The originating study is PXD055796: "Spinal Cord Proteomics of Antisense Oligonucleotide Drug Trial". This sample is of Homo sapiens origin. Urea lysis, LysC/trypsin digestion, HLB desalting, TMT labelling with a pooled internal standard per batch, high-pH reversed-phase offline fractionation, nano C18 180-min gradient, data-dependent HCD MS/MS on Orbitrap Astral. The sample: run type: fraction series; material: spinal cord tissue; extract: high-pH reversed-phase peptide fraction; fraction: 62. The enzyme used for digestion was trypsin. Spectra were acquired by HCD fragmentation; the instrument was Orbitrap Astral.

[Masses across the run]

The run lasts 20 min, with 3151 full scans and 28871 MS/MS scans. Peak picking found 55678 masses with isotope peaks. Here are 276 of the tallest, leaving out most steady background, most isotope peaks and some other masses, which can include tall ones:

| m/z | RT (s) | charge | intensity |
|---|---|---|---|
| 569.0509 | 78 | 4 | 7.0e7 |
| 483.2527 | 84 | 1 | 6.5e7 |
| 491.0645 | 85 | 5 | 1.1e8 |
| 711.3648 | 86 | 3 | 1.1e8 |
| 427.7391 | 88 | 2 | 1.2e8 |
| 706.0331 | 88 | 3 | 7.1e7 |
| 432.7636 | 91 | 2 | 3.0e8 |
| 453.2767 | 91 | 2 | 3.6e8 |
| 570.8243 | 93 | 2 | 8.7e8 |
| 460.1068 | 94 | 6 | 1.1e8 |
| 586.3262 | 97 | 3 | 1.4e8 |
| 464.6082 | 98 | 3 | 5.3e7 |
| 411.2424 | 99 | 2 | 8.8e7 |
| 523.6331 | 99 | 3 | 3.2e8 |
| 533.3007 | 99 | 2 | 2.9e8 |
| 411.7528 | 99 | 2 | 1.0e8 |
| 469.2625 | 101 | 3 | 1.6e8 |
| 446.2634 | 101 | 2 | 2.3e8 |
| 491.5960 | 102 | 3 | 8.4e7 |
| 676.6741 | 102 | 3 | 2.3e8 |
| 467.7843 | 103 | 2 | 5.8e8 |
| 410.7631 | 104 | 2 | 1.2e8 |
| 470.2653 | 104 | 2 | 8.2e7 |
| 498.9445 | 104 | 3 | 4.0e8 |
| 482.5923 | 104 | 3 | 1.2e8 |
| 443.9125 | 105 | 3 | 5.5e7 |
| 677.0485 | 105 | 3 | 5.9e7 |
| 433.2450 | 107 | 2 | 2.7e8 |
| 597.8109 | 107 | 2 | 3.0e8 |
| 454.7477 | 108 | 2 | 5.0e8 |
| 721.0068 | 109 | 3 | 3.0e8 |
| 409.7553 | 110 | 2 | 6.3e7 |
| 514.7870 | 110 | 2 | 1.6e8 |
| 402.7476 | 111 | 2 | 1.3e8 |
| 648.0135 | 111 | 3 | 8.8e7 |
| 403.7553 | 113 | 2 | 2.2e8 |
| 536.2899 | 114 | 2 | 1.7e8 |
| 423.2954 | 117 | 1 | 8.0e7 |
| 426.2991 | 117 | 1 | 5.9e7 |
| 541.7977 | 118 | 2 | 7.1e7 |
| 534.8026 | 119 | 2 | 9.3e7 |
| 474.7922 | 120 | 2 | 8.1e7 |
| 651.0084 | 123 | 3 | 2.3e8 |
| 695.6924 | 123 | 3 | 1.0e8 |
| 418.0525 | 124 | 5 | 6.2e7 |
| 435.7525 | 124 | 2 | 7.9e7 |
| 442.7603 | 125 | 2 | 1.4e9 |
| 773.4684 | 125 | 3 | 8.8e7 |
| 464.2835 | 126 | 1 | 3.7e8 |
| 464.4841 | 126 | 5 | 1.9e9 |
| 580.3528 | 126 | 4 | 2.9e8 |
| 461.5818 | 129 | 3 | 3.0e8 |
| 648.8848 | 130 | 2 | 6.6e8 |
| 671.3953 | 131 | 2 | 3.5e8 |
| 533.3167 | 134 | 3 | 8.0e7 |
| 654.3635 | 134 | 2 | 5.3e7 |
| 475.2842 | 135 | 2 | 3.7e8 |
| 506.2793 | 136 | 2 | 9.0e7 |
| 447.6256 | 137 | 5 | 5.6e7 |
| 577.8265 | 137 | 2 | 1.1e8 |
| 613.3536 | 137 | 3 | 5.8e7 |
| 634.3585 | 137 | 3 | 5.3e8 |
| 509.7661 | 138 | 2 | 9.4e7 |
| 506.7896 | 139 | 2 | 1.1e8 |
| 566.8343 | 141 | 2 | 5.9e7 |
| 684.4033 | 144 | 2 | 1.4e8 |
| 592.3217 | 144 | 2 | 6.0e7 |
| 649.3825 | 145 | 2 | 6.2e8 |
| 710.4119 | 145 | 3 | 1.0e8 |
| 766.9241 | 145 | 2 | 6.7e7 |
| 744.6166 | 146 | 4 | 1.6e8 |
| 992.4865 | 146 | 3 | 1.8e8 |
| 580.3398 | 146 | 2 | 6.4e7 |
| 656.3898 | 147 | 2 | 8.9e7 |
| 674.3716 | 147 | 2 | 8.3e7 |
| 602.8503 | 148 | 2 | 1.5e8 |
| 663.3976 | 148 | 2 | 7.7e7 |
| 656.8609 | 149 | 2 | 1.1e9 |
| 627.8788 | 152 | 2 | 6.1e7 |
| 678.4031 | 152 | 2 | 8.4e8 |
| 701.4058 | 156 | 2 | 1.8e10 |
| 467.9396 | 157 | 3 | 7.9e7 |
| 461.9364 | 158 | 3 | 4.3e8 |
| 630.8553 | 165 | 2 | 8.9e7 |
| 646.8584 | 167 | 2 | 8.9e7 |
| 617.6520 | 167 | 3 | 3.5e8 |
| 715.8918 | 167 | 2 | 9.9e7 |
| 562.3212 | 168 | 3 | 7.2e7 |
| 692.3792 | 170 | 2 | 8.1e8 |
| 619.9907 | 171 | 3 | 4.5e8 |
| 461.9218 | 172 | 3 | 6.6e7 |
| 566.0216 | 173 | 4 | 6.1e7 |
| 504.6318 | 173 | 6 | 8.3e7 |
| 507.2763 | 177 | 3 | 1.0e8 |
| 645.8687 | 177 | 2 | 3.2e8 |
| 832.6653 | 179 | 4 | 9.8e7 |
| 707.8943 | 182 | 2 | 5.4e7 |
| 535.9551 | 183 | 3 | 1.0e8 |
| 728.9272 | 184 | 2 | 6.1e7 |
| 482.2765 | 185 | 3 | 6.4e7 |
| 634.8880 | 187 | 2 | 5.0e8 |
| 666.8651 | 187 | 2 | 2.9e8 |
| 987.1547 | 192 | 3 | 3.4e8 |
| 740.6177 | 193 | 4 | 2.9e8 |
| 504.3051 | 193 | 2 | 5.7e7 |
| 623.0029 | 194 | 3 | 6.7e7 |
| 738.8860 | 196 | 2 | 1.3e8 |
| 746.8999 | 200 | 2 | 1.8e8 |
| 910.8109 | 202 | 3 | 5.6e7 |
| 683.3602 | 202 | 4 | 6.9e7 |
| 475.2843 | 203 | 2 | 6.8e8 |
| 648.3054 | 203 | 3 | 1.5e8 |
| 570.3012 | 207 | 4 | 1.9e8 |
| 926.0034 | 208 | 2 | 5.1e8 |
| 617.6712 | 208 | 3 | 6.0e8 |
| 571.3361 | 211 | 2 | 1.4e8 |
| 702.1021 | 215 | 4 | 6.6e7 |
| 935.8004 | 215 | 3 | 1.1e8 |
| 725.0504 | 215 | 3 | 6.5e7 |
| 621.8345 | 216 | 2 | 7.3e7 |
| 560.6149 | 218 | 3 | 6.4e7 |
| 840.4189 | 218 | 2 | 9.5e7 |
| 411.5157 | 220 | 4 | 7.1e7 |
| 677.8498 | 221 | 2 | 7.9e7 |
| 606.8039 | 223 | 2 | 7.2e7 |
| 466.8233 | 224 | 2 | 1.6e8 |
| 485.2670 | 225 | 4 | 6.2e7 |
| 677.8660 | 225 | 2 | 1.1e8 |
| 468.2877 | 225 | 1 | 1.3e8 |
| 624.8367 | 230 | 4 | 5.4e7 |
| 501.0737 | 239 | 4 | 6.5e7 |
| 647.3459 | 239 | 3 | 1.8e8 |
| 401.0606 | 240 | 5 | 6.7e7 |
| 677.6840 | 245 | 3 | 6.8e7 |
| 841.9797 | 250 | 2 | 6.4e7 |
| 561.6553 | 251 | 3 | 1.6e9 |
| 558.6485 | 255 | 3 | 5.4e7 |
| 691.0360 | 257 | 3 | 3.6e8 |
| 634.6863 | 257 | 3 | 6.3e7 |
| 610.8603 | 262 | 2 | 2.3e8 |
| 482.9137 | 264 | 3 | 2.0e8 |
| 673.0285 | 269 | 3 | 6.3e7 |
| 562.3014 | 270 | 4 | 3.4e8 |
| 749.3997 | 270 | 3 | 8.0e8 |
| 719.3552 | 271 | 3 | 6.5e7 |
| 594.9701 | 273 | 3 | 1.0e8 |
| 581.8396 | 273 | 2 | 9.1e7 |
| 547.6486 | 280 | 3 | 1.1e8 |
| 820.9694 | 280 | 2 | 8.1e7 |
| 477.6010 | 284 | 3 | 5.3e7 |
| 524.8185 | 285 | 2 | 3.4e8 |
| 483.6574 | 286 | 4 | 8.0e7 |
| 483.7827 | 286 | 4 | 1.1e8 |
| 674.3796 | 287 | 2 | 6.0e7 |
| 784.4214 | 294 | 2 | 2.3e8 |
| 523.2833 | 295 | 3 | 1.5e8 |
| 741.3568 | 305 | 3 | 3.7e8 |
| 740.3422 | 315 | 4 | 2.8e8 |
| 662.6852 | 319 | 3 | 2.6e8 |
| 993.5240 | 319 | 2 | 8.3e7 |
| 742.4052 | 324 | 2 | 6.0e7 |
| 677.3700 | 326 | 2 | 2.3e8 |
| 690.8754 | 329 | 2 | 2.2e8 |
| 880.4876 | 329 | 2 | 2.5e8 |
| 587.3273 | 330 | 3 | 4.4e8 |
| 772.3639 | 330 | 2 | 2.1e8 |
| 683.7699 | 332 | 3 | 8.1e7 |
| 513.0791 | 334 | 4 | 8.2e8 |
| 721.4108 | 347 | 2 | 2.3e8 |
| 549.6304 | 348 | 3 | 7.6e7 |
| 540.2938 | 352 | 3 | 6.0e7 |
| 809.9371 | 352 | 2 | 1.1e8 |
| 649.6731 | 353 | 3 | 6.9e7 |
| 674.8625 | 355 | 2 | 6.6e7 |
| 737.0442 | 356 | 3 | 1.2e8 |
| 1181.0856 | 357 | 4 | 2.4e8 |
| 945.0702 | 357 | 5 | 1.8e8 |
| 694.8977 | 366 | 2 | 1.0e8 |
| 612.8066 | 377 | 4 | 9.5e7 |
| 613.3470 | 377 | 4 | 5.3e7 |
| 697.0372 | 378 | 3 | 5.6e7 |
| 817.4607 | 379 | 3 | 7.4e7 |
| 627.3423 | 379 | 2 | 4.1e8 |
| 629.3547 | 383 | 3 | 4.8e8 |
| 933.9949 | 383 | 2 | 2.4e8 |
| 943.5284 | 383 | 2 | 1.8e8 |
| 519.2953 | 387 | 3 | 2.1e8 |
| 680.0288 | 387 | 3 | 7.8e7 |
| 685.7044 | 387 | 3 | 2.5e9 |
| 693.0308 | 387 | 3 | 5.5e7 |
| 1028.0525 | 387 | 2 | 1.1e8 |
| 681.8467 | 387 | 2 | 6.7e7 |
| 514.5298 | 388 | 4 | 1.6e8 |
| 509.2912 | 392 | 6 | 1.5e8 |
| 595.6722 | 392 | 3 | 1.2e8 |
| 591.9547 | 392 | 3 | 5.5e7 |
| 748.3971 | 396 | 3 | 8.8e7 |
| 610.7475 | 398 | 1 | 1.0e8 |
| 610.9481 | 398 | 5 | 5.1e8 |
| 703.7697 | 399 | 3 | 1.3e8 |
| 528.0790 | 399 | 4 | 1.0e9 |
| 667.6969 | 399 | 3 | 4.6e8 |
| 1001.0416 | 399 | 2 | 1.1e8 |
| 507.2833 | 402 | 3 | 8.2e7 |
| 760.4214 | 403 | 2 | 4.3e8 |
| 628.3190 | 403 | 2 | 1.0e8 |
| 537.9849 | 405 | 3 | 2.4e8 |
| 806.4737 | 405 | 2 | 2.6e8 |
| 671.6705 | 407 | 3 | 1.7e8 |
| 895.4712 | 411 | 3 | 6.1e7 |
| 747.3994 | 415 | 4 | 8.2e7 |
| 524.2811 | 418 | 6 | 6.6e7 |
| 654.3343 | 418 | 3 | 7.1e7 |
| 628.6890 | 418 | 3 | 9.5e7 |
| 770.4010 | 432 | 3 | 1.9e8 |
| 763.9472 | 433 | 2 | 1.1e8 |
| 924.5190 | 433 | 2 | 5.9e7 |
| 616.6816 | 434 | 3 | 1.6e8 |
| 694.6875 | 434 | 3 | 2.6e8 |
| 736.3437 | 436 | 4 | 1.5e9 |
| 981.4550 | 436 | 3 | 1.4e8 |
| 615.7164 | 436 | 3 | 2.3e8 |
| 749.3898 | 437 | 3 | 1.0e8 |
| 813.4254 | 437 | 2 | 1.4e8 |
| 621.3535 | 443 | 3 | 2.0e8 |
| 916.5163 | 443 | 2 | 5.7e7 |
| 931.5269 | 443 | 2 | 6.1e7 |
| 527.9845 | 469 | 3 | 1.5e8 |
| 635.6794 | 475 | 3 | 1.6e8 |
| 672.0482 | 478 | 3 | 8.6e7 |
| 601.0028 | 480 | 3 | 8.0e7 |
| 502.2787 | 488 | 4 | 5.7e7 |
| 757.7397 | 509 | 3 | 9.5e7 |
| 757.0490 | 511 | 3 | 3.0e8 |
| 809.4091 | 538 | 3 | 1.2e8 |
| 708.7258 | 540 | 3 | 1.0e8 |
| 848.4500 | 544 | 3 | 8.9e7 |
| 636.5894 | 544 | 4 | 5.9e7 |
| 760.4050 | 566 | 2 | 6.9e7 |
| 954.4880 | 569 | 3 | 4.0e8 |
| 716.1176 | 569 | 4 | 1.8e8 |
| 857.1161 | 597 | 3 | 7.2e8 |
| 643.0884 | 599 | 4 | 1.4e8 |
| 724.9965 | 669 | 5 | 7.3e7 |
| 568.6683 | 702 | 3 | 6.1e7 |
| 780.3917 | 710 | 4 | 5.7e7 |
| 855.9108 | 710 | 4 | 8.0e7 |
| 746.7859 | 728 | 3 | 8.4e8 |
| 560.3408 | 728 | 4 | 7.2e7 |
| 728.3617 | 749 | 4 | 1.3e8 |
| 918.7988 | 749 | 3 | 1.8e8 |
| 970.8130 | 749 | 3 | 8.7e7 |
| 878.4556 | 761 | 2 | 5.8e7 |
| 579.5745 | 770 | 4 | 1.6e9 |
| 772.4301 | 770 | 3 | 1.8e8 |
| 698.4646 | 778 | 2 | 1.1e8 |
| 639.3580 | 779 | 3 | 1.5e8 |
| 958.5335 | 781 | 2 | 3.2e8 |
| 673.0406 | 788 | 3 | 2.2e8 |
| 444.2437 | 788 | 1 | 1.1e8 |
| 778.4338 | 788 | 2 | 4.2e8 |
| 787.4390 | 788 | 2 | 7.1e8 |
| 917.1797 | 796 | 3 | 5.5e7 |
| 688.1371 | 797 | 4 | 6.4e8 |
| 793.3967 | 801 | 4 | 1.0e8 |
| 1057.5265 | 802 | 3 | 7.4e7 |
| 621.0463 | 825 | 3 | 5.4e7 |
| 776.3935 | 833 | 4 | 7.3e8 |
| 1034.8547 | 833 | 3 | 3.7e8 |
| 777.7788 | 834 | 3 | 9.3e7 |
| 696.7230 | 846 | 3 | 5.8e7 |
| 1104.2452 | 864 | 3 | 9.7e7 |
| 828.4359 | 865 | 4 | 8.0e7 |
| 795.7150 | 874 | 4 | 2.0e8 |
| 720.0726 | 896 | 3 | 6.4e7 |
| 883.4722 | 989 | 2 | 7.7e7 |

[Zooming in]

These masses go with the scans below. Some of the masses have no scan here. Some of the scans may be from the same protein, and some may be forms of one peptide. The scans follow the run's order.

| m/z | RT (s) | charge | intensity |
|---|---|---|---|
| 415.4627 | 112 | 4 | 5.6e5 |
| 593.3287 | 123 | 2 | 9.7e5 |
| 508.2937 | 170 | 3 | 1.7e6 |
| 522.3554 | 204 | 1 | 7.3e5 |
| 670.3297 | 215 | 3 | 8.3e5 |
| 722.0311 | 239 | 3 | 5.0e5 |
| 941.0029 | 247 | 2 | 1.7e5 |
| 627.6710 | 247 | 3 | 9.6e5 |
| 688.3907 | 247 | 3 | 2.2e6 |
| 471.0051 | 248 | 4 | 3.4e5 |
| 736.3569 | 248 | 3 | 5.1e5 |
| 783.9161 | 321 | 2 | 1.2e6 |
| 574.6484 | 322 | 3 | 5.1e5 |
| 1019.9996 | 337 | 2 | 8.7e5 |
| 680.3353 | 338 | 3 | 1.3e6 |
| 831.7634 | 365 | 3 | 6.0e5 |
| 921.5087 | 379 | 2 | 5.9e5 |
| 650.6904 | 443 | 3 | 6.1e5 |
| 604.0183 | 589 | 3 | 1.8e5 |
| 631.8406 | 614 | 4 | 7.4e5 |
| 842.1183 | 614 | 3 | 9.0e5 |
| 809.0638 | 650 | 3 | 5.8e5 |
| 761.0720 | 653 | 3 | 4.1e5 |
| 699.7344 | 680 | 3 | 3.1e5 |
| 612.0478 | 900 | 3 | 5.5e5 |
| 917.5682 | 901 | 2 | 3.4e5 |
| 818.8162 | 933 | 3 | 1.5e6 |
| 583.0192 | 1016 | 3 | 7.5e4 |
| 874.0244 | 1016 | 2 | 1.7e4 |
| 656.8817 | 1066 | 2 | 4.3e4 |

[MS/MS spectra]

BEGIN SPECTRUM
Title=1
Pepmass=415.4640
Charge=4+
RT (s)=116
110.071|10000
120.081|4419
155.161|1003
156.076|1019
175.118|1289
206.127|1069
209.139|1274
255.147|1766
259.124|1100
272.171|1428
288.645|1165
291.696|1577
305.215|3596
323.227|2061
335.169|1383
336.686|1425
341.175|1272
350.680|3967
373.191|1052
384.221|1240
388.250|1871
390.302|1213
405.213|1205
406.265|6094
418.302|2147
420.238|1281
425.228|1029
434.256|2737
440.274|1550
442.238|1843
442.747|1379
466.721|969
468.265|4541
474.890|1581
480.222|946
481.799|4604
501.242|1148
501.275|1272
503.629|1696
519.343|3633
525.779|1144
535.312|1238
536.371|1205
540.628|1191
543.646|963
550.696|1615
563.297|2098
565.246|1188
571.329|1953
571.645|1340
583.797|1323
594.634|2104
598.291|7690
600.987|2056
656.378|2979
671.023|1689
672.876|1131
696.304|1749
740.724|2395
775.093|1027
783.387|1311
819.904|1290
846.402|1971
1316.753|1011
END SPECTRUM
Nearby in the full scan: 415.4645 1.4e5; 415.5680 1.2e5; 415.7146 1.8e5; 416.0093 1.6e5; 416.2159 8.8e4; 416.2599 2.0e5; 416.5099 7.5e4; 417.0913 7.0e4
Annotated peaks: y1 +R (175.118), y3++ +HV (206.127), y4 +G (468.265), y6+++ +C[Carbamidomethyl]F (259.124), y7 +A (846.402), b1 +[TMTpro]-E (434.256), b2 +E (563.297), b3++ +H (350.680), b5++ +LA (442.747), a1 (406.265), a2 (535.312), immonium H (110.071), immonium F (120.081), intact tag (305.215)
First choice: [TMTpro]-EEHLAC[Carbamidomethyl]FGHVR
ID confidence: 0.99
Runners-up: n/a
Protein: Coiled-coil domain-containing protein 97 (CCDC97, Q96F63)

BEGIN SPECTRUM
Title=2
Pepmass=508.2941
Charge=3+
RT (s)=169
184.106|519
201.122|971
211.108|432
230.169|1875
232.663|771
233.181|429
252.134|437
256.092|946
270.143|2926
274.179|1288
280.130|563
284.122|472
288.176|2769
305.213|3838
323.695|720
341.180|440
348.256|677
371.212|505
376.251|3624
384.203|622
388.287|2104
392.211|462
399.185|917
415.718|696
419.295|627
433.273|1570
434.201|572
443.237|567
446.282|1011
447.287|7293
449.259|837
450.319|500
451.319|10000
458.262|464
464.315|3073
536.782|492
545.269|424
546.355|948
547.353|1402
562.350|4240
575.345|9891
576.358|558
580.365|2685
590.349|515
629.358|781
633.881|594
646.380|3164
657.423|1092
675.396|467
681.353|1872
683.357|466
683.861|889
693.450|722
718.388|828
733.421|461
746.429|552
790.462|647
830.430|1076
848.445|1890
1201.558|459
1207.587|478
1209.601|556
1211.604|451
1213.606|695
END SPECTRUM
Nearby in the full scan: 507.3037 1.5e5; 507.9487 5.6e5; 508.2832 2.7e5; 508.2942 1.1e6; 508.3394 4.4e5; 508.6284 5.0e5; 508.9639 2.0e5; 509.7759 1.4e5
Annotated peaks: y1 +K[TMTpro] (451.319), y2 +E (580.365), y3 +L (693.450), y4 +D[Dehydrated] (790.462), b1 +[TMTpro]-A (376.251), b2 +A (447.287), b3 +Q (575.345), b4 +A (646.380), b5 +S (733.421), b6 +D[Dehydrated] (830.430), y2-H2O (562.350), b4-NH3 (629.358), a1 (348.256), a2 (419.295), a3 (547.353), internal D[Dehydrated]L (211.108), internal ASD[Dehydrated] (256.092), intact tag (305.213)
First choice: [TMTpro]-AAQASD[Dehydrated]LEK[TMTpro]
ID confidence: 0.60
Runners-up: [TMTpro]-AAQASDLE[Dehydrated]K[TMTpro] (0.25); [TMTpro]-AAQAS[Dehydrated]DLEK[TMTpro] (0.05)
The peaks do not settle the modification site.
Protein: Transaldolase (TALDO1, P37837)

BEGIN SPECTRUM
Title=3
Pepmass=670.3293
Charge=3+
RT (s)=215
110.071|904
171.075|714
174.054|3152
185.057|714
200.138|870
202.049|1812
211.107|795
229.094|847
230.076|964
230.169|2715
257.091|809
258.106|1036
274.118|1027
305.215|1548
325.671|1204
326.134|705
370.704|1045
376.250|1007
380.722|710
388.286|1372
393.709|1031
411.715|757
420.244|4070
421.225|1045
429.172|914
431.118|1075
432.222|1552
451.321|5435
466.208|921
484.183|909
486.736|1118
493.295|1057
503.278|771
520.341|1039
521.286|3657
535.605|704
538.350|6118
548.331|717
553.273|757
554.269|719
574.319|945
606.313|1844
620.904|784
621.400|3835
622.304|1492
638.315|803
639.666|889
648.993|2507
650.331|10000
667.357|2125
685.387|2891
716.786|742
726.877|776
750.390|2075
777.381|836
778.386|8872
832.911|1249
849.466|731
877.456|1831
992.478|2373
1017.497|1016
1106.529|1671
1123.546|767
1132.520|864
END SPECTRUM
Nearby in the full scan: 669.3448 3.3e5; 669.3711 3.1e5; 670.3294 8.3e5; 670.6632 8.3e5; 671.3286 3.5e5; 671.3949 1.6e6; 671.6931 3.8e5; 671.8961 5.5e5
Annotated peaks: no assignments
First choice: no reliable match

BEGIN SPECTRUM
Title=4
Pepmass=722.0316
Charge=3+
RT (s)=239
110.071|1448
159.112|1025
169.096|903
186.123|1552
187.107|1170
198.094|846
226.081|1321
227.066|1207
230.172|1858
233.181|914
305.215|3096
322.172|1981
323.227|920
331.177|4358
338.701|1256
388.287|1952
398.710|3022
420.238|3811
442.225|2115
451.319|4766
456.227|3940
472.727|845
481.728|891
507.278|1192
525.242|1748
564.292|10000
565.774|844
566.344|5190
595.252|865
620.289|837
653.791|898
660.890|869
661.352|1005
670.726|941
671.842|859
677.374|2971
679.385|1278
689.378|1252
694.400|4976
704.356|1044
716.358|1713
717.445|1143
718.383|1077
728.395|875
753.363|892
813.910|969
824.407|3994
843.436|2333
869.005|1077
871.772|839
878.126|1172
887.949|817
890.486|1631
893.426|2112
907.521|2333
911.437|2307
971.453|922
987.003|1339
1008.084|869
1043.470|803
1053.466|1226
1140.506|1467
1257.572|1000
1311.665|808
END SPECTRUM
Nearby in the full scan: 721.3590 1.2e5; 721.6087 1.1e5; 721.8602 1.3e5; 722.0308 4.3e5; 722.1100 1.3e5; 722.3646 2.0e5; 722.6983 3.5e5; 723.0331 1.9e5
Annotated peaks: y1 +K[TMTpro] (451.319), y2 +D (566.344), y3 +Q (694.400), y5 +NV (907.521), b1 +[TMTpro]-D (420.238), b2 +S (507.278), b3 +G (564.292), b4 +P (661.352), b5 +Y (824.407), b6 +S (911.437), b9 +C[Carbamidomethyl]SV (1257.572), y3-NH3 (677.374), y3-H2O++ (338.701), y5-NH3 (890.486), b6-H2O (893.426), b7-H2O (1053.466), b8-H2O (1140.506), parent-NH3+++ (716.358), internal SV-CO (159.112), internal SV-H2O (169.096), internal SV (187.107), intact tag (305.215)
First choice: [TMTpro]-DSGPYSC[Carbamidomethyl]SVNVQDK[TMTpro]
ID confidence: 0.99
Runners-up: n/a
Protein: Endothelial cell-selective adhesion molecule (ESAM, Q96AP7)

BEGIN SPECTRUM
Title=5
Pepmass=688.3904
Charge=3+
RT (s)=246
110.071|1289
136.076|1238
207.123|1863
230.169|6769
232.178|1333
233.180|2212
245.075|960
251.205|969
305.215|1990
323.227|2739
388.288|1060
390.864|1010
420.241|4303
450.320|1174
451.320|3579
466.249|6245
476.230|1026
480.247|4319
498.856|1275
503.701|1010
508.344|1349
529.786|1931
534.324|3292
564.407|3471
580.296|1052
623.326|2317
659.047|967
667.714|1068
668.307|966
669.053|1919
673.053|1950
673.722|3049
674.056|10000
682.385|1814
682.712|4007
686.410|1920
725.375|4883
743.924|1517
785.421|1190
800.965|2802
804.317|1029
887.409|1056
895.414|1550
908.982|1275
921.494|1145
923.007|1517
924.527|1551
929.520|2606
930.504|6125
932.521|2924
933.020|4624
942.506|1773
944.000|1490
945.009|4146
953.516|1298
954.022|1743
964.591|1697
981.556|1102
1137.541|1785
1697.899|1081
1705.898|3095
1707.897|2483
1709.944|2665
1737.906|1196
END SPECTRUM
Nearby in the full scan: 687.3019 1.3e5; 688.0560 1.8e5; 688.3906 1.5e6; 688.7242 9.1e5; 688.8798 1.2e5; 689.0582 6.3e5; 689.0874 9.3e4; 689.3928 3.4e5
Annotated peaks: y1 +K[TMTpro] (451.320), y3++ +LK[TMTpro] (498.856), y6++ +MDE (686.410), y7++ +D (743.924), b1 +[TMTpro]-D (420.241), parent-NH3+++ (682.385), intact tag (305.215)
First choice: [TMTpro]-DRDMDELK[TMTpro]K[TMTpro] with an M+1 precursor
ID confidence: 0.40
Runners-up: n/a
Protein: Sodium/potassium-transporting ATPase subunit alpha-1 (ATP1A1, P05023), if the peptide is right

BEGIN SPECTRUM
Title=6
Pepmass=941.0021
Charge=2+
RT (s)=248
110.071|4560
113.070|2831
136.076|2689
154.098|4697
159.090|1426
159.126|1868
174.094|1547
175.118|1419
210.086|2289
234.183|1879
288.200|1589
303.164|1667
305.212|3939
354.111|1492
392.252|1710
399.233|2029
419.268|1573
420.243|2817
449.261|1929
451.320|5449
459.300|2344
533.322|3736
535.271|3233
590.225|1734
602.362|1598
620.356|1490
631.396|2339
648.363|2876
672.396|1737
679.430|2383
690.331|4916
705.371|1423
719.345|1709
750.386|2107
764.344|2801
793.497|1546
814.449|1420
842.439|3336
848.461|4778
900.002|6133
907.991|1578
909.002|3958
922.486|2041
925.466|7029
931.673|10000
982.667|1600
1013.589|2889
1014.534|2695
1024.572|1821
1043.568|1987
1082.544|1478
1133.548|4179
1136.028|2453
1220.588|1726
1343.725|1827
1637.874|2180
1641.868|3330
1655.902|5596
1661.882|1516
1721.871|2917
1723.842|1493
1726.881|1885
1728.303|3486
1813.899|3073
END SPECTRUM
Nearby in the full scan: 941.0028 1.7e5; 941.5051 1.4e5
Annotated peaks: y1 +K[TMTpro] (451.320), y3 +LD (679.430), b1 +[TMTpro]-D (420.243), b2 +I (533.322), b3 +D (648.363), b4 +G (705.371), b5 +H (842.439), b6-CH4SO (925.466), a1 (392.252), a3 (620.356), parent-CH4SO++ (909.002), immonium H (110.071)
First choice: [TMTpro]-DIDGHM[Oxidation]VNLDK[TMTpro]
ID confidence: 0.99
Runners-up: n/a
Protein: Phospholipid hydroperoxide glutathione peroxidase GPX4 (GPX4, P36969)

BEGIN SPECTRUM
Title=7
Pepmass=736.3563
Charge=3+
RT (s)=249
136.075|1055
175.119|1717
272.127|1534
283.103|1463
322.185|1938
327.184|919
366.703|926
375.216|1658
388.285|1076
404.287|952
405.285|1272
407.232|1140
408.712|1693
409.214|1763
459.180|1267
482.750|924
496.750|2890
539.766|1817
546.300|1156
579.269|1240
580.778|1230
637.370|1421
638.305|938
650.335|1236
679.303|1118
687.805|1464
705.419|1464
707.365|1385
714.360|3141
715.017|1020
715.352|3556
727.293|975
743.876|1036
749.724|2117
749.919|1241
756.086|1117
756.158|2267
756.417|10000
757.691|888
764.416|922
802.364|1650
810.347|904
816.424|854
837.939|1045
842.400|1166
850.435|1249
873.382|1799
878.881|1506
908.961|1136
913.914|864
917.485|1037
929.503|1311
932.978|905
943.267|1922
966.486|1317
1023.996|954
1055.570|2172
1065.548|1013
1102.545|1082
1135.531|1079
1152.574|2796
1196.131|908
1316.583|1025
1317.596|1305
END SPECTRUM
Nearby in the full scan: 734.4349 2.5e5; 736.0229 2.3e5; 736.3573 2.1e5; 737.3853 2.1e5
Annotated peaks: y1 +R (175.119), y2 +F (322.185), y8 (850.435), y9++ +N (482.750), y10 +T (1065.548), y11 +S (1152.574), b1 +[TMTpro]-V (404.287), y11-NH3 (1135.531)
First choice: [TMTpro]-VMNM[Oxidation]EESTNGSLAAEFR with an M+1 precursor
ID confidence: 0.30
Runners-up: [TMTpro]-VM[Oxidation]NMEESTNGSLAAEFR with an M+1 precursor (0.25)
The peaks do not settle the modification site.
Protein: Signal transducer and activator of transcription 1-alpha/beta (STAT1, P42224), if the peptide is right

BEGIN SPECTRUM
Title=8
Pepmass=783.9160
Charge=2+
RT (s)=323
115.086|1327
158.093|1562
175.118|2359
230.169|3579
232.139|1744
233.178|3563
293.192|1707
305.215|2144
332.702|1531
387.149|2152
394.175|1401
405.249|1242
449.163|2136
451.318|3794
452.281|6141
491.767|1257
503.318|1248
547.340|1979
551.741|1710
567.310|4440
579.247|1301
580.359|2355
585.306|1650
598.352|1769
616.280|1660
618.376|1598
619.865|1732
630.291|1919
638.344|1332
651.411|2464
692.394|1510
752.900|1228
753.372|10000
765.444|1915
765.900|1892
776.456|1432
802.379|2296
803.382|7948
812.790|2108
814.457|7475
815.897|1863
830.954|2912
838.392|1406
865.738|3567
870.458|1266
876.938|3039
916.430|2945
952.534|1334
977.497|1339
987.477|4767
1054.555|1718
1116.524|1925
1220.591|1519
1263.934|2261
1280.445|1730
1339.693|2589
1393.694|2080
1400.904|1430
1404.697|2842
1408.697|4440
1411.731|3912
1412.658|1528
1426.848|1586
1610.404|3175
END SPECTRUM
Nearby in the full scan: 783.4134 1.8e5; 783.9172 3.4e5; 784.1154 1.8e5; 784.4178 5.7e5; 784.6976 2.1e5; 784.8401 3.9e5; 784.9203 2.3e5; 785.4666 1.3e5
Annotated peaks: y1 +K[TMTpro] (451.318), y2 +E (580.359), y3 +A (651.411), y4 +Y (814.457), b1 +[TMTpro]-F (452.281), b2 +D (567.310), b3 +A (638.344), b4 +D (753.372), b5 +Y (916.430), b6 +A (987.477), b7 +E (1116.524), y6-H2O++ (491.767), intact tag (305.215)
First choice: [TMTpro]-FDADYAEK[TMTpro]
ID confidence: 0.99
Runners-up: n/a
Protein: Sulfotransferase 1A1 (SULT1A1, P50225) (or a close relative)

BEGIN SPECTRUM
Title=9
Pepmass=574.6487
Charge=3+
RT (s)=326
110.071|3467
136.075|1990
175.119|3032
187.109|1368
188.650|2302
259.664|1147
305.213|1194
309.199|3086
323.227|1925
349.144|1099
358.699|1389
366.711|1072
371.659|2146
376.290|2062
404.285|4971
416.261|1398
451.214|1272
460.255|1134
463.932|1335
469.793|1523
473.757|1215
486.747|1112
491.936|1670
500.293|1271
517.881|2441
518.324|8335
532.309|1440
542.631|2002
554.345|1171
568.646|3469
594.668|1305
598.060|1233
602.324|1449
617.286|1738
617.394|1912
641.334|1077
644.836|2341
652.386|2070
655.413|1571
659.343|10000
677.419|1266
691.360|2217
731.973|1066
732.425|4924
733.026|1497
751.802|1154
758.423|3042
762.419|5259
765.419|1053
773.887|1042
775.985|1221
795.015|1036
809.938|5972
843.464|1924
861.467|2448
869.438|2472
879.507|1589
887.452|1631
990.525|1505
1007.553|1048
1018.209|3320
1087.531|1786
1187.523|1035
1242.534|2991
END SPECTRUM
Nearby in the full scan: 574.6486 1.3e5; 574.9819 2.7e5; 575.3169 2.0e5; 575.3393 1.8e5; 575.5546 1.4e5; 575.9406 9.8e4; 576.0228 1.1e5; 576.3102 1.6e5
Annotated peaks: no assignments
First choice: not identified

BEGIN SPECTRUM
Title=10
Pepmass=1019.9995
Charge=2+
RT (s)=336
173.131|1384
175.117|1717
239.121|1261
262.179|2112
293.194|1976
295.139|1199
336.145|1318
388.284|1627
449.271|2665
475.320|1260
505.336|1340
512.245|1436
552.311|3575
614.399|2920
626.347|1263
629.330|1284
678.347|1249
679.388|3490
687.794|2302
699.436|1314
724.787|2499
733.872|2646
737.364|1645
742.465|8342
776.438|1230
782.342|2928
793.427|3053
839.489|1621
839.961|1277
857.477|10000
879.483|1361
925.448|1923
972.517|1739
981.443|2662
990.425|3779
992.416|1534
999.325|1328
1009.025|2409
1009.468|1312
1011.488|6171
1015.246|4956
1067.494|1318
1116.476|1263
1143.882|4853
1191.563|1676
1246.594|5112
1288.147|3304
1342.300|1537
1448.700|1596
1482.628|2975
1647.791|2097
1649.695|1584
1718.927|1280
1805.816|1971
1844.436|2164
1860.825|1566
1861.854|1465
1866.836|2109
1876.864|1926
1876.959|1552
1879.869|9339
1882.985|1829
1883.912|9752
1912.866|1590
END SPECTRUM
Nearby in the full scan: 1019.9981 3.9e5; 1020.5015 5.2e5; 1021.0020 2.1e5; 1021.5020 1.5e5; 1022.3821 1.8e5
Annotated peaks: y1 +R (175.117), y6 (614.399), y7 +Q (742.465), y8 +D (857.477), y9 +D (972.517), y11 +C[Carbamidomethyl]N (1246.594), y15 (1647.791), b2 +[TMTpro]-SG (449.271), b4 +MV (679.388), b5 +N (793.427), b7 +C[Carbamidomethyl]N (1067.494), b11 (1482.628), y8-H2O (839.489), a3 (552.311), parent-NH3++ (1011.488)
First choice: [TMTpro]-SGMVNC[Carbamidomethyl]NDDQGVLLGR
ID confidence: 0.99
Runners-up: n/a
Protein: Protein-glutamine gamma-glutamyltransferase 2 (TGM2, P21980)

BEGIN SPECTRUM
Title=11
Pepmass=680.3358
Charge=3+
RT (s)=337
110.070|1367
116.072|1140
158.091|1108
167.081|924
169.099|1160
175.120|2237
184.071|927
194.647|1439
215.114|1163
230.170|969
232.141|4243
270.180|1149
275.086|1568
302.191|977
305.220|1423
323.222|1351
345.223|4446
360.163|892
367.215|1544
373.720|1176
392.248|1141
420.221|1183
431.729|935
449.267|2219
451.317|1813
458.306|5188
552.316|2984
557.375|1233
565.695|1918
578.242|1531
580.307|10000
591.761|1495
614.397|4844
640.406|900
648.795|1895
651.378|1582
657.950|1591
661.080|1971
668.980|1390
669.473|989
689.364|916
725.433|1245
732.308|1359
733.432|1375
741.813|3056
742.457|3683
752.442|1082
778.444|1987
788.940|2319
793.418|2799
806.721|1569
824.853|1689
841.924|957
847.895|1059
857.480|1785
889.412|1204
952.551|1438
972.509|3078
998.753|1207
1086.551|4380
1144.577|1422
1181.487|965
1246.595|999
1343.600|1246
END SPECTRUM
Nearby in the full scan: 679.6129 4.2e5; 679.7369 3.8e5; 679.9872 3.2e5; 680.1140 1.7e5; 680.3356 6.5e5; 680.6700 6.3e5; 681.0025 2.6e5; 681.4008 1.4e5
Same neutral mass as scan 10, at another charge and at about the same time. Recurring here: scan 10's b2, b5, y1, y6, y7, y8, y9 and y11.
Annotated peaks: y1 +R (175.120), y2 +G (232.141), y3 +L (345.223), y4 +L (458.306), y5 +V (557.375), y6 +G (614.397), y7 +Q (742.457), y8 +D (857.480), y9 +D (972.509), y10 +N (1086.551), y11 +C[Carbamidomethyl] (1246.595), b1 +[TMTpro]-S (392.248), b2 +G (449.267), b3 +M (580.307), b5 +VN (793.418), y1-NH3 (158.091), y2-NH3 (215.114), y7-NH3 (725.433), y12-NH3 (1343.600), a3 (552.316), internal GVL (270.180)
First choice: [TMTpro]-SGMVNC[Carbamidomethyl]NDDQGVLLGR
ID confidence: 0.99
Runners-up: n/a
Protein: Protein-glutamine gamma-glutamyltransferase 2 (TGM2, P21980)

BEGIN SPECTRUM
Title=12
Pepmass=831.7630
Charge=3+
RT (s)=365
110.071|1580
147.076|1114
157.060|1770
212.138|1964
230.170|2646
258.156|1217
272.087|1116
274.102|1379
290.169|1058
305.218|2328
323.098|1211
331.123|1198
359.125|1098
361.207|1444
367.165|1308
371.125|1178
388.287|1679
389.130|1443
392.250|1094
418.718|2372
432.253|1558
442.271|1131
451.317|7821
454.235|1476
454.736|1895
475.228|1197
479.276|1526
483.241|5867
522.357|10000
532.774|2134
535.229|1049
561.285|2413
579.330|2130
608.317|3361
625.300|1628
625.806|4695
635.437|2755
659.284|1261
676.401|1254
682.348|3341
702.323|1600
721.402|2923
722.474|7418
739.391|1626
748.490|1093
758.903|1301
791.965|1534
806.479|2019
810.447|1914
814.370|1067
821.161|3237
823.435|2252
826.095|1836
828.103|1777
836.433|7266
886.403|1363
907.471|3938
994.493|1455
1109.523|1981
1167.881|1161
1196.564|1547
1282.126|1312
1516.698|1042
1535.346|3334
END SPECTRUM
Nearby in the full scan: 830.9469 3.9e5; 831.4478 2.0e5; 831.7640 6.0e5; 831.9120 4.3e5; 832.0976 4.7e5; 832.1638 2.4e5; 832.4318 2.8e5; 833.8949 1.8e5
Annotated peaks: y1 +K[TMTpro] (451.317), y2 +A (522.357), y3 +L (635.437), y4 +S (722.474), b1 +[TMTpro]-S (392.250), b2 +S (479.276), b3 +E (608.317), b4 +L (721.402), b5 +D (836.433), b6 +A (907.471), b7 +S (994.493), b8 +D (1109.523), b9 +S (1196.564), parent-NH3+++ (826.095), internal DAS (274.102), internal DASD (389.130)
First choice: [TMTpro]-SSELDASDSSSSSNLSLAK[TMTpro]
ID confidence: 0.99
Runners-up: n/a
Protein: MAP/microtubule affinity-regulating kinase 3 (MARK3, P27448)

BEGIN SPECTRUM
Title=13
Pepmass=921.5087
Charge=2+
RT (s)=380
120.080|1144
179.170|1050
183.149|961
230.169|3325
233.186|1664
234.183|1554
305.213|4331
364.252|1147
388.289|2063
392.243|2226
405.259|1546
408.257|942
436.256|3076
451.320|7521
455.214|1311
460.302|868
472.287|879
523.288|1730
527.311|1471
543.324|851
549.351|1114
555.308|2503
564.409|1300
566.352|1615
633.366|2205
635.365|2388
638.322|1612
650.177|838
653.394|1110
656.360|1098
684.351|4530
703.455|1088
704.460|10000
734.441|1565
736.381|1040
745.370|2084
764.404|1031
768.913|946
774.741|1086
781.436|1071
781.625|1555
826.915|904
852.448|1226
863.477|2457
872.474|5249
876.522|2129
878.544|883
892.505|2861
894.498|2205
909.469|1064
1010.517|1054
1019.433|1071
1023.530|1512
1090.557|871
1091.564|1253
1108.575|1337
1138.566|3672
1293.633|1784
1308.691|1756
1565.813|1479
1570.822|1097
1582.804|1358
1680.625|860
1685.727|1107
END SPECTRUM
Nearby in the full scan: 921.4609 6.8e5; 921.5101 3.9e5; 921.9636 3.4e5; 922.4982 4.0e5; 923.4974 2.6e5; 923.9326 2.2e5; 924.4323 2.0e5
Annotated peaks: y1 +K[TMTpro] (451.320), y4 +PGV (704.460), b1 +[TMTpro]-S (392.243), b2 +Y (555.308), b3 +E (684.351), b5 +PL (894.498), b6 +E (1023.530), b7 +D (1138.566), a1 (364.252), a2 (527.311), a3 (656.360), internal PLED (455.214), intact tag (305.213)
First choice: [TMTpro]-SYEPLEDPGVK[TMTpro]
ID confidence: 0.99
Runners-up: n/a
Protein: Transaldolase (TALDO1, P37837)

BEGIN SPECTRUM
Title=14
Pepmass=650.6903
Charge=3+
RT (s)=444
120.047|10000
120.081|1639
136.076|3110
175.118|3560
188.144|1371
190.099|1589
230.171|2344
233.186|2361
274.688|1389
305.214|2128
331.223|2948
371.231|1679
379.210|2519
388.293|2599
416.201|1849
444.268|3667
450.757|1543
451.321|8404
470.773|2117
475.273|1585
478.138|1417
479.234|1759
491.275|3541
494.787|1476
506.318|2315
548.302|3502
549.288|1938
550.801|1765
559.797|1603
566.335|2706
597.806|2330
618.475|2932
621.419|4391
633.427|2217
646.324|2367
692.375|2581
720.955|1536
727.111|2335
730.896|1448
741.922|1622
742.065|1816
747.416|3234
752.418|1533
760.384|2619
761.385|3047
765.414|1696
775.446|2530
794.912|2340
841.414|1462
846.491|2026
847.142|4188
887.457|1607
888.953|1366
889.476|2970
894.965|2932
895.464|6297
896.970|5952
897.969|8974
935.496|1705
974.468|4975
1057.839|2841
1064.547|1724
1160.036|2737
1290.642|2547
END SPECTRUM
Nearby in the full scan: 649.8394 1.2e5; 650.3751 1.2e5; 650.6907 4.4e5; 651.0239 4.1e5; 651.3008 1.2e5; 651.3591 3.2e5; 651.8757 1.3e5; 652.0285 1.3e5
Annotated peaks: y1 +R (175.118), y6 (692.375), b3++ +[TMTpro]-LSR (331.223), b5++ +PE (444.268), b11++ (765.414), y4-NH3 (475.273), b4-NH3++ (371.231), immonium F (120.081), intact tag (305.214)
First choice: [TMTpro]-LSRPEELEAEAVFR
ID confidence: 0.30
Runners-up: n/a
Protein: Dihydropyrimidinase-related protein 1 (CRMP1, Q14194) (or a close relative), if the peptide is right

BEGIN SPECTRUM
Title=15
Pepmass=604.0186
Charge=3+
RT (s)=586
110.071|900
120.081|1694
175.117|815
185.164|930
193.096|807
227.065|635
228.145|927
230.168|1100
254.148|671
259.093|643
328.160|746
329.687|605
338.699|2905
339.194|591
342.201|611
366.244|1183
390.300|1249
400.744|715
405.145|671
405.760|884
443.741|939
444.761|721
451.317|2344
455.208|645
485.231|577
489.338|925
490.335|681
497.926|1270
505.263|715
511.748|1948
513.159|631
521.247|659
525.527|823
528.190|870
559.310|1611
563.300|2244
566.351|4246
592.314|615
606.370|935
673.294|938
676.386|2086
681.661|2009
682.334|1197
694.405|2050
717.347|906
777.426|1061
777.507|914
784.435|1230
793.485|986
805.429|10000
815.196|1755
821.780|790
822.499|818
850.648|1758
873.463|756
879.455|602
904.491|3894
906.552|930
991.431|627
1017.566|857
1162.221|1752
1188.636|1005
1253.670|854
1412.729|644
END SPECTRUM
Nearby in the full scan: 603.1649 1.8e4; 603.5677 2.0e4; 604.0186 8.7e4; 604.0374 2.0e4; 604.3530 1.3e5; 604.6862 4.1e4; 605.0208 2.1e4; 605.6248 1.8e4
Annotated peaks: y1 +K[TMTpro] (451.317), y2 +D (566.351), y3 +Q (694.405), y4 +V (793.485), y5 +L (906.552), b2 +[TMTpro]-EE (563.300), b3 +L (676.386), b4 +E (805.429), b5 +V (904.491), b6 +L (1017.566), y3-H2O++ (338.699), y3-NH3++ (339.194), a4 (777.426), internal LEV (342.201)
First choice: [TMTpro]-EELEVLVQDK[TMTpro]
ID confidence: 0.99
Runners-up: n/a
Protein: Dihydropyrimidinase-related protein 1 (CRMP1, Q14194)

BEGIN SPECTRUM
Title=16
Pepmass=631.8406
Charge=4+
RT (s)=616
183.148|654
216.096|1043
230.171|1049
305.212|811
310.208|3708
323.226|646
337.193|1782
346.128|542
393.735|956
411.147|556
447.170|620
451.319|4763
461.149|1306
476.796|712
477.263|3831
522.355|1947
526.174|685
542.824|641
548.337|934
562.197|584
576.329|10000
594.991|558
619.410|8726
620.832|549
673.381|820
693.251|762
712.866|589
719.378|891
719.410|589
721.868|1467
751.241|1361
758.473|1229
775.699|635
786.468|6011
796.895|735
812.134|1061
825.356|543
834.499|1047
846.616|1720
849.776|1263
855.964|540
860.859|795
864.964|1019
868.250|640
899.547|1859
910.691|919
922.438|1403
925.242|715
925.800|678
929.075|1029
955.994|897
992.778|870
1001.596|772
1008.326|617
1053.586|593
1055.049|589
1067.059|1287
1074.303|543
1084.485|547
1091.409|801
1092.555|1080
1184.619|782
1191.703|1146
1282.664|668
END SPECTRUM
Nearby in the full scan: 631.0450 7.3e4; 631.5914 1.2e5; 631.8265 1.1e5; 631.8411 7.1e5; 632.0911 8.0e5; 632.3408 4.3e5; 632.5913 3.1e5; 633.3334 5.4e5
Annotated peaks: y1 +K[TMTpro] (451.319), y2 +A (522.355), y3 +P (619.410), y3++ (310.208), y5 +SQ (834.499), b2 +[TMTpro]-GD (477.263), b3 +V (576.329), b4 +P (673.381), b5 +I (786.468), b6 +L (899.547), a3 (548.337), a5 (758.473), internal SQ (216.096), internal TTED (447.170), internal TEDD (461.149), intact tag (305.212)
First choice: [TMTpro]-GDVPILTTEDDMVSQPAK[TMTpro]
ID confidence: 0.99
Runners-up: n/a
Protein: Metaxin-3 (MTX3, Q5HYI7)

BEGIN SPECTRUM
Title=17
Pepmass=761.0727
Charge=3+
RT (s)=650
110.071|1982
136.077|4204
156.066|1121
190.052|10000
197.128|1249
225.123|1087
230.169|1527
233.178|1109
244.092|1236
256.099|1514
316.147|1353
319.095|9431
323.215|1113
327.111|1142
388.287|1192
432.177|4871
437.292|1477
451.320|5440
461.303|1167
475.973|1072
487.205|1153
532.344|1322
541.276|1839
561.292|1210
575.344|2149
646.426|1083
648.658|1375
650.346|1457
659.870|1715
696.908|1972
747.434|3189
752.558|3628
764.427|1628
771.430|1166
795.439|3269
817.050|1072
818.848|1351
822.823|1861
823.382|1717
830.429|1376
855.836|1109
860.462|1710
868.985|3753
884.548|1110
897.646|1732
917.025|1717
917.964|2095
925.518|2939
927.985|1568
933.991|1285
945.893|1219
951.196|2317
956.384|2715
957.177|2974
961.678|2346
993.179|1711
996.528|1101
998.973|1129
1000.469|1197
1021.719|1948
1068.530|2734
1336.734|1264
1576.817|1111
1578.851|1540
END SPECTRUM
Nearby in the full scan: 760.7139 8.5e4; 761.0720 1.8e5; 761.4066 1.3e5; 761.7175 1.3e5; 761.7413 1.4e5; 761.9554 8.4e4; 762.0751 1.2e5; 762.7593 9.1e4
Annotated peaks: y1 +K[TMTpro] (451.320), y7++ (575.344), y9++ +SR (696.908), y10++ +T (747.434), y12++ +QD (868.985), y13++ +I (925.518), b1 +[Acetyl]-M[Oxidation] (190.052), b2 +E (319.095), b3 +L (432.177), y12-NH3++ (860.462), b9-CH4SO (1068.530), immonium Y (136.077)
First choice: [Acetyl]-M[Oxidation]ELIQDTSRPPLEYVK[TMTpro]
ID confidence: 0.99
Runners-up: n/a
Protein: Sulfotransferase 1A1 (SULT1A1, P50225) (or a close relative)

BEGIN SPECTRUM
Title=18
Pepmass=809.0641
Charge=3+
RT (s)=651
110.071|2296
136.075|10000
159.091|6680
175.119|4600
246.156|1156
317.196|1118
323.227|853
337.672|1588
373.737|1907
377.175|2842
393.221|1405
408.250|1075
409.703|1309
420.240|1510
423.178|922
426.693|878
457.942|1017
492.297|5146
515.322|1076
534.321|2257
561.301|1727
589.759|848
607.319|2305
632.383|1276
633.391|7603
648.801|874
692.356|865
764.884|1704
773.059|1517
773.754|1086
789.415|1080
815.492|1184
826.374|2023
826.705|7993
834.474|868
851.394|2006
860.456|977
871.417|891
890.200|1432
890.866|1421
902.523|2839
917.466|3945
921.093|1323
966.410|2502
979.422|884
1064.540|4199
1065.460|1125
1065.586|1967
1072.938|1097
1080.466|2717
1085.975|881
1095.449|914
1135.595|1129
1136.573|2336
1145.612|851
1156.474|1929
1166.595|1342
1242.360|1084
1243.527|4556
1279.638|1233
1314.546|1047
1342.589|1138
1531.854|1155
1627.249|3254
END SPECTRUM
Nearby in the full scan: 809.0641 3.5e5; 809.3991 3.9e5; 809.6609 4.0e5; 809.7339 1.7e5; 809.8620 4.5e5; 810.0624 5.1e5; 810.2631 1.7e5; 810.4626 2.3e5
Annotated peaks: y1 +R (175.119), y2 +A (246.156), y3 +F (393.221), y4 +V (492.297), y5 +D (607.319), y7 +ED (851.394), y8 +D (966.410), y9 +N (1080.466), y10 +Y (1243.527), y11 +V (1342.589), b2 +[TMTpro]-TQ (534.321), b3 +V (633.391), b5-H2O (815.492), b6-H2O (902.523), b7-H2O (1065.586), immonium Y (136.075)
First choice: [TMTpro]-TQVLSSYVYNDEDDVFAR
ID confidence: 0.99
Runners-up: n/a
Protein: Deoxyribonuclease-1-like 1 (DNASE1L1, P49184)

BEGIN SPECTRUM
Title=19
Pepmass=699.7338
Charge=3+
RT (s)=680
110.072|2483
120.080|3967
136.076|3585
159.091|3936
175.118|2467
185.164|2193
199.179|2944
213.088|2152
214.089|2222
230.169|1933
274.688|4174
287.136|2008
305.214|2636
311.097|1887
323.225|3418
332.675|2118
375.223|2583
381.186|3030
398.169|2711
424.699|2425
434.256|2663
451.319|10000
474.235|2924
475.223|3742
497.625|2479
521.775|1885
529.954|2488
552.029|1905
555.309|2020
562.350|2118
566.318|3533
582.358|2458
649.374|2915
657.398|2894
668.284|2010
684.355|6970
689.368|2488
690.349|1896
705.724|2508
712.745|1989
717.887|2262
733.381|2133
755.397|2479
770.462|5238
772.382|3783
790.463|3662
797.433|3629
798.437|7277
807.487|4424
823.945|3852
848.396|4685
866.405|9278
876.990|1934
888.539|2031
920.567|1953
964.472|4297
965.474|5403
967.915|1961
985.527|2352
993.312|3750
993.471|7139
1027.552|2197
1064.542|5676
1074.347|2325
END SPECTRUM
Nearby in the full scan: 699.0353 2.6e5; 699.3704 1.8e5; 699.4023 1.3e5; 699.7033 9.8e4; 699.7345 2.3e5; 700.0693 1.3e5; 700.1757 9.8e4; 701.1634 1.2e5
Annotated peaks: y1 +K[TMTpro] (451.319), y4 +ENL (807.487), y5 +I (920.567), b1 +[TMTpro]-E (434.256), b5 (866.405), b6 +V (965.474), b7 +V (1064.542), y4-NH3 (790.463), b5-H2O (848.396), intact tag (305.214)
First choice: [TMTpro]-EETDSVVLIENLK[TMTpro]
ID confidence: 0.99
Runners-up: n/a
Protein: Interleukin-13 receptor subunit alpha-1 (IL13RA1, P78552)

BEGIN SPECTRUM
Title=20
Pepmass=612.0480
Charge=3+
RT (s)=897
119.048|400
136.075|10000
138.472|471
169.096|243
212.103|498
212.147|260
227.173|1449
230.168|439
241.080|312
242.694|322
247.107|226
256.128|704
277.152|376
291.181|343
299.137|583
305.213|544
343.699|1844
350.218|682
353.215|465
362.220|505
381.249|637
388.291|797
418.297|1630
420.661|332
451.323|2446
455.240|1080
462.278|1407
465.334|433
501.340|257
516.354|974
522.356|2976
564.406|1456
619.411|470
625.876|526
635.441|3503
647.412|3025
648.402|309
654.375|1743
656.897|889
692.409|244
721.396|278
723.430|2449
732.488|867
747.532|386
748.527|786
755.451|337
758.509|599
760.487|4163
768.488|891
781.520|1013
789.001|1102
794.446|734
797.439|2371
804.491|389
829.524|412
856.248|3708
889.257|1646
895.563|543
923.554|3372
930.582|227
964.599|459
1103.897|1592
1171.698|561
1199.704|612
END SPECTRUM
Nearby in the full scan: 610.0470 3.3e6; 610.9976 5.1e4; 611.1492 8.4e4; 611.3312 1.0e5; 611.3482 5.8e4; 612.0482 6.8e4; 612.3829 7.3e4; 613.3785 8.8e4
Annotated peaks: y1 +K[TMTpro] (451.323), y2 +A (522.356), y3 +L (635.441), y4 +L (748.527), b1 +[TMTpro]-L (418.297), b3 +TQ (647.412), b4 +L (760.487), b5 +Y (923.554), b7 +YL (1199.704), b2-H2O (501.340), a3 (619.411), a5 (895.563), immonium Y (136.075), intact tag (305.213)
First choice: [TMTpro]-LTQLYYLLAK[TMTpro]
ID confidence: 0.99
Runners-up: n/a
Protein: ADP-ribosylhydrolase ARH1 (ADPRH, P54922)

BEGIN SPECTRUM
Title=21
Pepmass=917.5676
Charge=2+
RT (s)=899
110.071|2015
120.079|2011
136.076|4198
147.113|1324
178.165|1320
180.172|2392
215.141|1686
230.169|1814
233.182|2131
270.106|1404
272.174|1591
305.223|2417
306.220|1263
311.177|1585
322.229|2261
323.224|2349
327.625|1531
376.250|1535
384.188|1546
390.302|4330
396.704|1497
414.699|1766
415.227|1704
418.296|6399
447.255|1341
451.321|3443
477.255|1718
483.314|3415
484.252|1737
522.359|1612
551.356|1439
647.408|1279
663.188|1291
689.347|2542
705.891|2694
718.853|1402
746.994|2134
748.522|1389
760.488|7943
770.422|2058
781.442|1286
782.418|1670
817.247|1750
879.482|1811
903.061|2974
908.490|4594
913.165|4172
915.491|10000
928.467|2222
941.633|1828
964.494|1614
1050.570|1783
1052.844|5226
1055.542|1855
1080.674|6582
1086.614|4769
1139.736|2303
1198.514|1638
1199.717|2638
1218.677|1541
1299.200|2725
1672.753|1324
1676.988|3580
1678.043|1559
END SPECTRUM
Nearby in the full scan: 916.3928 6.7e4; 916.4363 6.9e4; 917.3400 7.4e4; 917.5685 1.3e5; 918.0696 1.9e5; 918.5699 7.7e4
The same neutral mass as scan 20, at another charge and at about the same time. The peaks in common include scan 20's b1, b3, b4, b7, y1, y2 and y4.
Annotated peaks: y1 +K[TMTpro] (451.321), y2 +A (522.359), y4 +LL (748.522), b1 +[TMTpro]-L (418.296), b3 +TQ (647.408), b4 +L (760.488), b6 +YY (1086.614), b7 +L (1199.717), a1 (390.302), immonium Y (136.076)
First choice: [TMTpro]-LTQLYYLLAK[TMTpro]
ID confidence: 0.99
Runners-up: n/a
Protein: ADP-ribosylhydrolase ARH1 (ADPRH, P54922)

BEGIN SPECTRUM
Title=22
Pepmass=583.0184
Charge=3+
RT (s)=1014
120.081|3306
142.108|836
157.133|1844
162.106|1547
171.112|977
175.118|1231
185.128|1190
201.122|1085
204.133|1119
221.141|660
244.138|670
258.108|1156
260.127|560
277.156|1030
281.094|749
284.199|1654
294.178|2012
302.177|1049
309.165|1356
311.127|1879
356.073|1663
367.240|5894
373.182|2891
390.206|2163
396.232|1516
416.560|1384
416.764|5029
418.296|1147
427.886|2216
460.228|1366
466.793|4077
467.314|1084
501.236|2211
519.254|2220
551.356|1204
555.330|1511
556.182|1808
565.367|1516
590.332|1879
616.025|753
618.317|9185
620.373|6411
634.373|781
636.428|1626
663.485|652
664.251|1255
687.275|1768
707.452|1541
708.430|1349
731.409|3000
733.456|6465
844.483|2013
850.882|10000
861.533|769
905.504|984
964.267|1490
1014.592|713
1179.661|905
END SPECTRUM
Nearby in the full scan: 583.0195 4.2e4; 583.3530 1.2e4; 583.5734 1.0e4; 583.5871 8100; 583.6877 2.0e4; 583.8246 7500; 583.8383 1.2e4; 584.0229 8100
Annotated peaks: y1 +R (175.118), y3 +QS (390.206), y4 +E (519.254), y4++ (260.127), y5 +V (618.317), y6 +L (731.409), y7 +L (844.483), y9 +VA (1014.592), b3 +[TMTpro]-MIA (620.373), b4 +L (733.456), y2-H2O (244.138), y3-NH3 (373.182), y4-H2O (501.236), y10-H2O++ (555.330)
First choice: [TMTpro]-MIALVALLVEQSR
ID confidence: 0.98
Runners-up: n/a
Protein: Ubiquitin carboxyl-terminal hydrolase 34 (USP34, Q70CQ2)

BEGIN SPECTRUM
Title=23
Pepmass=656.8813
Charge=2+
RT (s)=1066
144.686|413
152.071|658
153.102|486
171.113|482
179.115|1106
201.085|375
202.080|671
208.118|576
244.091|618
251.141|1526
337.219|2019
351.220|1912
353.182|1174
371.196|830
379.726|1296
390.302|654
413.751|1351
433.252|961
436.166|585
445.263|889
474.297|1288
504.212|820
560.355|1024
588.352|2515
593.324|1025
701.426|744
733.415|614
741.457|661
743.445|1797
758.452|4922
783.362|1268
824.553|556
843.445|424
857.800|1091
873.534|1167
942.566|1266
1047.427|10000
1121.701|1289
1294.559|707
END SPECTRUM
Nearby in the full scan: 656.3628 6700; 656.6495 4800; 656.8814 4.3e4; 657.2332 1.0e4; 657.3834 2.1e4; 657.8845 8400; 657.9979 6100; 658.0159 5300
Annotated peaks: no assignments
First choice: not identified

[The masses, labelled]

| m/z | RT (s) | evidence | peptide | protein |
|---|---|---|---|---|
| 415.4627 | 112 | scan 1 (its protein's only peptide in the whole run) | [TMTpro]-EEHLAC[Carbamidomethyl]FGHVR | CCDC97 (rests on one peptide) |
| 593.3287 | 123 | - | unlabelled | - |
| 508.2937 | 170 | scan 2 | [TMTpro]-AAQASD[Dehydrated]LEK[TMTpro] (site uncertain) | TALDO1 |
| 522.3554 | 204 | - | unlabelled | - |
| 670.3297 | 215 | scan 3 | unlabelled | - |
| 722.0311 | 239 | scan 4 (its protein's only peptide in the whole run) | [TMTpro]-DSGPYSC[Carbamidomethyl]SVNVQDK[TMTpro] | ESAM (rests on one peptide) |
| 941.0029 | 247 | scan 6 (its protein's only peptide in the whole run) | [TMTpro]-DIDGHM[Oxidation]VNLDK[TMTpro] | GPX4 (rests on one peptide) |
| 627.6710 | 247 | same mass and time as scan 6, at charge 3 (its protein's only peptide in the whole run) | [TMTpro]-DIDGHM[Oxidation]VNLDK[TMTpro] | GPX4 (rests on one peptide) |
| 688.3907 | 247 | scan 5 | [TMTpro]-DRDMDELK[TMTpro]K[TMTpro] with an M+1 precursor (only a guess) | ATP1A1, if the peptide is right |
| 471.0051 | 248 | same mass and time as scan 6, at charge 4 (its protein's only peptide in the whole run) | [TMTpro]-DIDGHM[Oxidation]VNLDK[TMTpro] | GPX4 (rests on one peptide) |
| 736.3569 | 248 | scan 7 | [TMTpro]-VMNM[Oxidation]EESTNGSLAAEFR with an M+1 precursor (only a guess) | STAT1, if the peptide is right |
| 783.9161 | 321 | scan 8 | [TMTpro]-FDADYAEK[TMTpro] | SULT1A1 (or a close relative) |
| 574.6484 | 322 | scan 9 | unlabelled | - |
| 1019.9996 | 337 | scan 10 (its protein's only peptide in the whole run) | [TMTpro]-SGMVNC[Carbamidomethyl]NDDQGVLLGR | TGM2 (rests on one peptide) |
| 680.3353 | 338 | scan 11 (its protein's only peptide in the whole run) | [TMTpro]-SGMVNC[Carbamidomethyl]NDDQGVLLGR | TGM2 (rests on one peptide) |
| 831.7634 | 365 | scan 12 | [TMTpro]-SSELDASDSSSSSNLSLAK[TMTpro] | MARK3 |
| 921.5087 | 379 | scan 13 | [TMTpro]-SYEPLEDPGVK[TMTpro] | TALDO1 |
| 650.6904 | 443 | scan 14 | [TMTpro]-LSRPEELEAEAVFR (only a guess) | CRMP1 (or a close relative), if the peptide is right |
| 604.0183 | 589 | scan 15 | [TMTpro]-EELEVLVQDK[TMTpro] | CRMP1 |
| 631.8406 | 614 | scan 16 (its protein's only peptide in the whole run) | [TMTpro]-GDVPILTTEDDMVSQPAK[TMTpro] | MTX3 (rests on one peptide) |
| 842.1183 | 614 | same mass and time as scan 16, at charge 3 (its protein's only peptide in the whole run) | [TMTpro]-GDVPILTTEDDMVSQPAK[TMTpro] | MTX3 (rests on one peptide) |
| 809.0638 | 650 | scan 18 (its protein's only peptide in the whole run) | [TMTpro]-TQVLSSYVYNDEDDVFAR | DNASE1L1 (rests on one peptide) |
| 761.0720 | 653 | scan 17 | [Acetyl]-M[Oxidation]ELIQDTSRPPLEYVK[TMTpro] | SULT1A1 (or a close relative) |
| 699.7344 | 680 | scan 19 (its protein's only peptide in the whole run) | [TMTpro]-EETDSVVLIENLK[TMTpro] | IL13RA1 (rests on one peptide) |
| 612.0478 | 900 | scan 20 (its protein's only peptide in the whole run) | [TMTpro]-LTQLYYLLAK[TMTpro] | ADPRH (rests on one peptide) |
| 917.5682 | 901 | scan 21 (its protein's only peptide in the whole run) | [TMTpro]-LTQLYYLLAK[TMTpro] | ADPRH (rests on one peptide) |
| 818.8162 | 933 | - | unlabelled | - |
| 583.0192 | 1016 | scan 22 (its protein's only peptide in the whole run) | [TMTpro]-MIALVALLVEQSR | USP34 (rests on one peptide) |
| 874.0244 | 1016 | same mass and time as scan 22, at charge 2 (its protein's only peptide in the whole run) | [TMTpro]-MIALVALLVEQSR | USP34 (rests on one peptide) |
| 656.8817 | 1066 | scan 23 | unlabelled | - |

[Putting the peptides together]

- Scans 2 and 13: 2 peptides of Transaldolase (TALDO1, P37837). These scans cover residues 205-215 and 278-286 of its 337 residues.
- Scans 8 and 17: 2 peptides of Sulfotransferase 1A1 (SULT1A1, P50225). These scans cover residues 1-16 and 276-283 of its 295 residues. Each could also come from a close relative.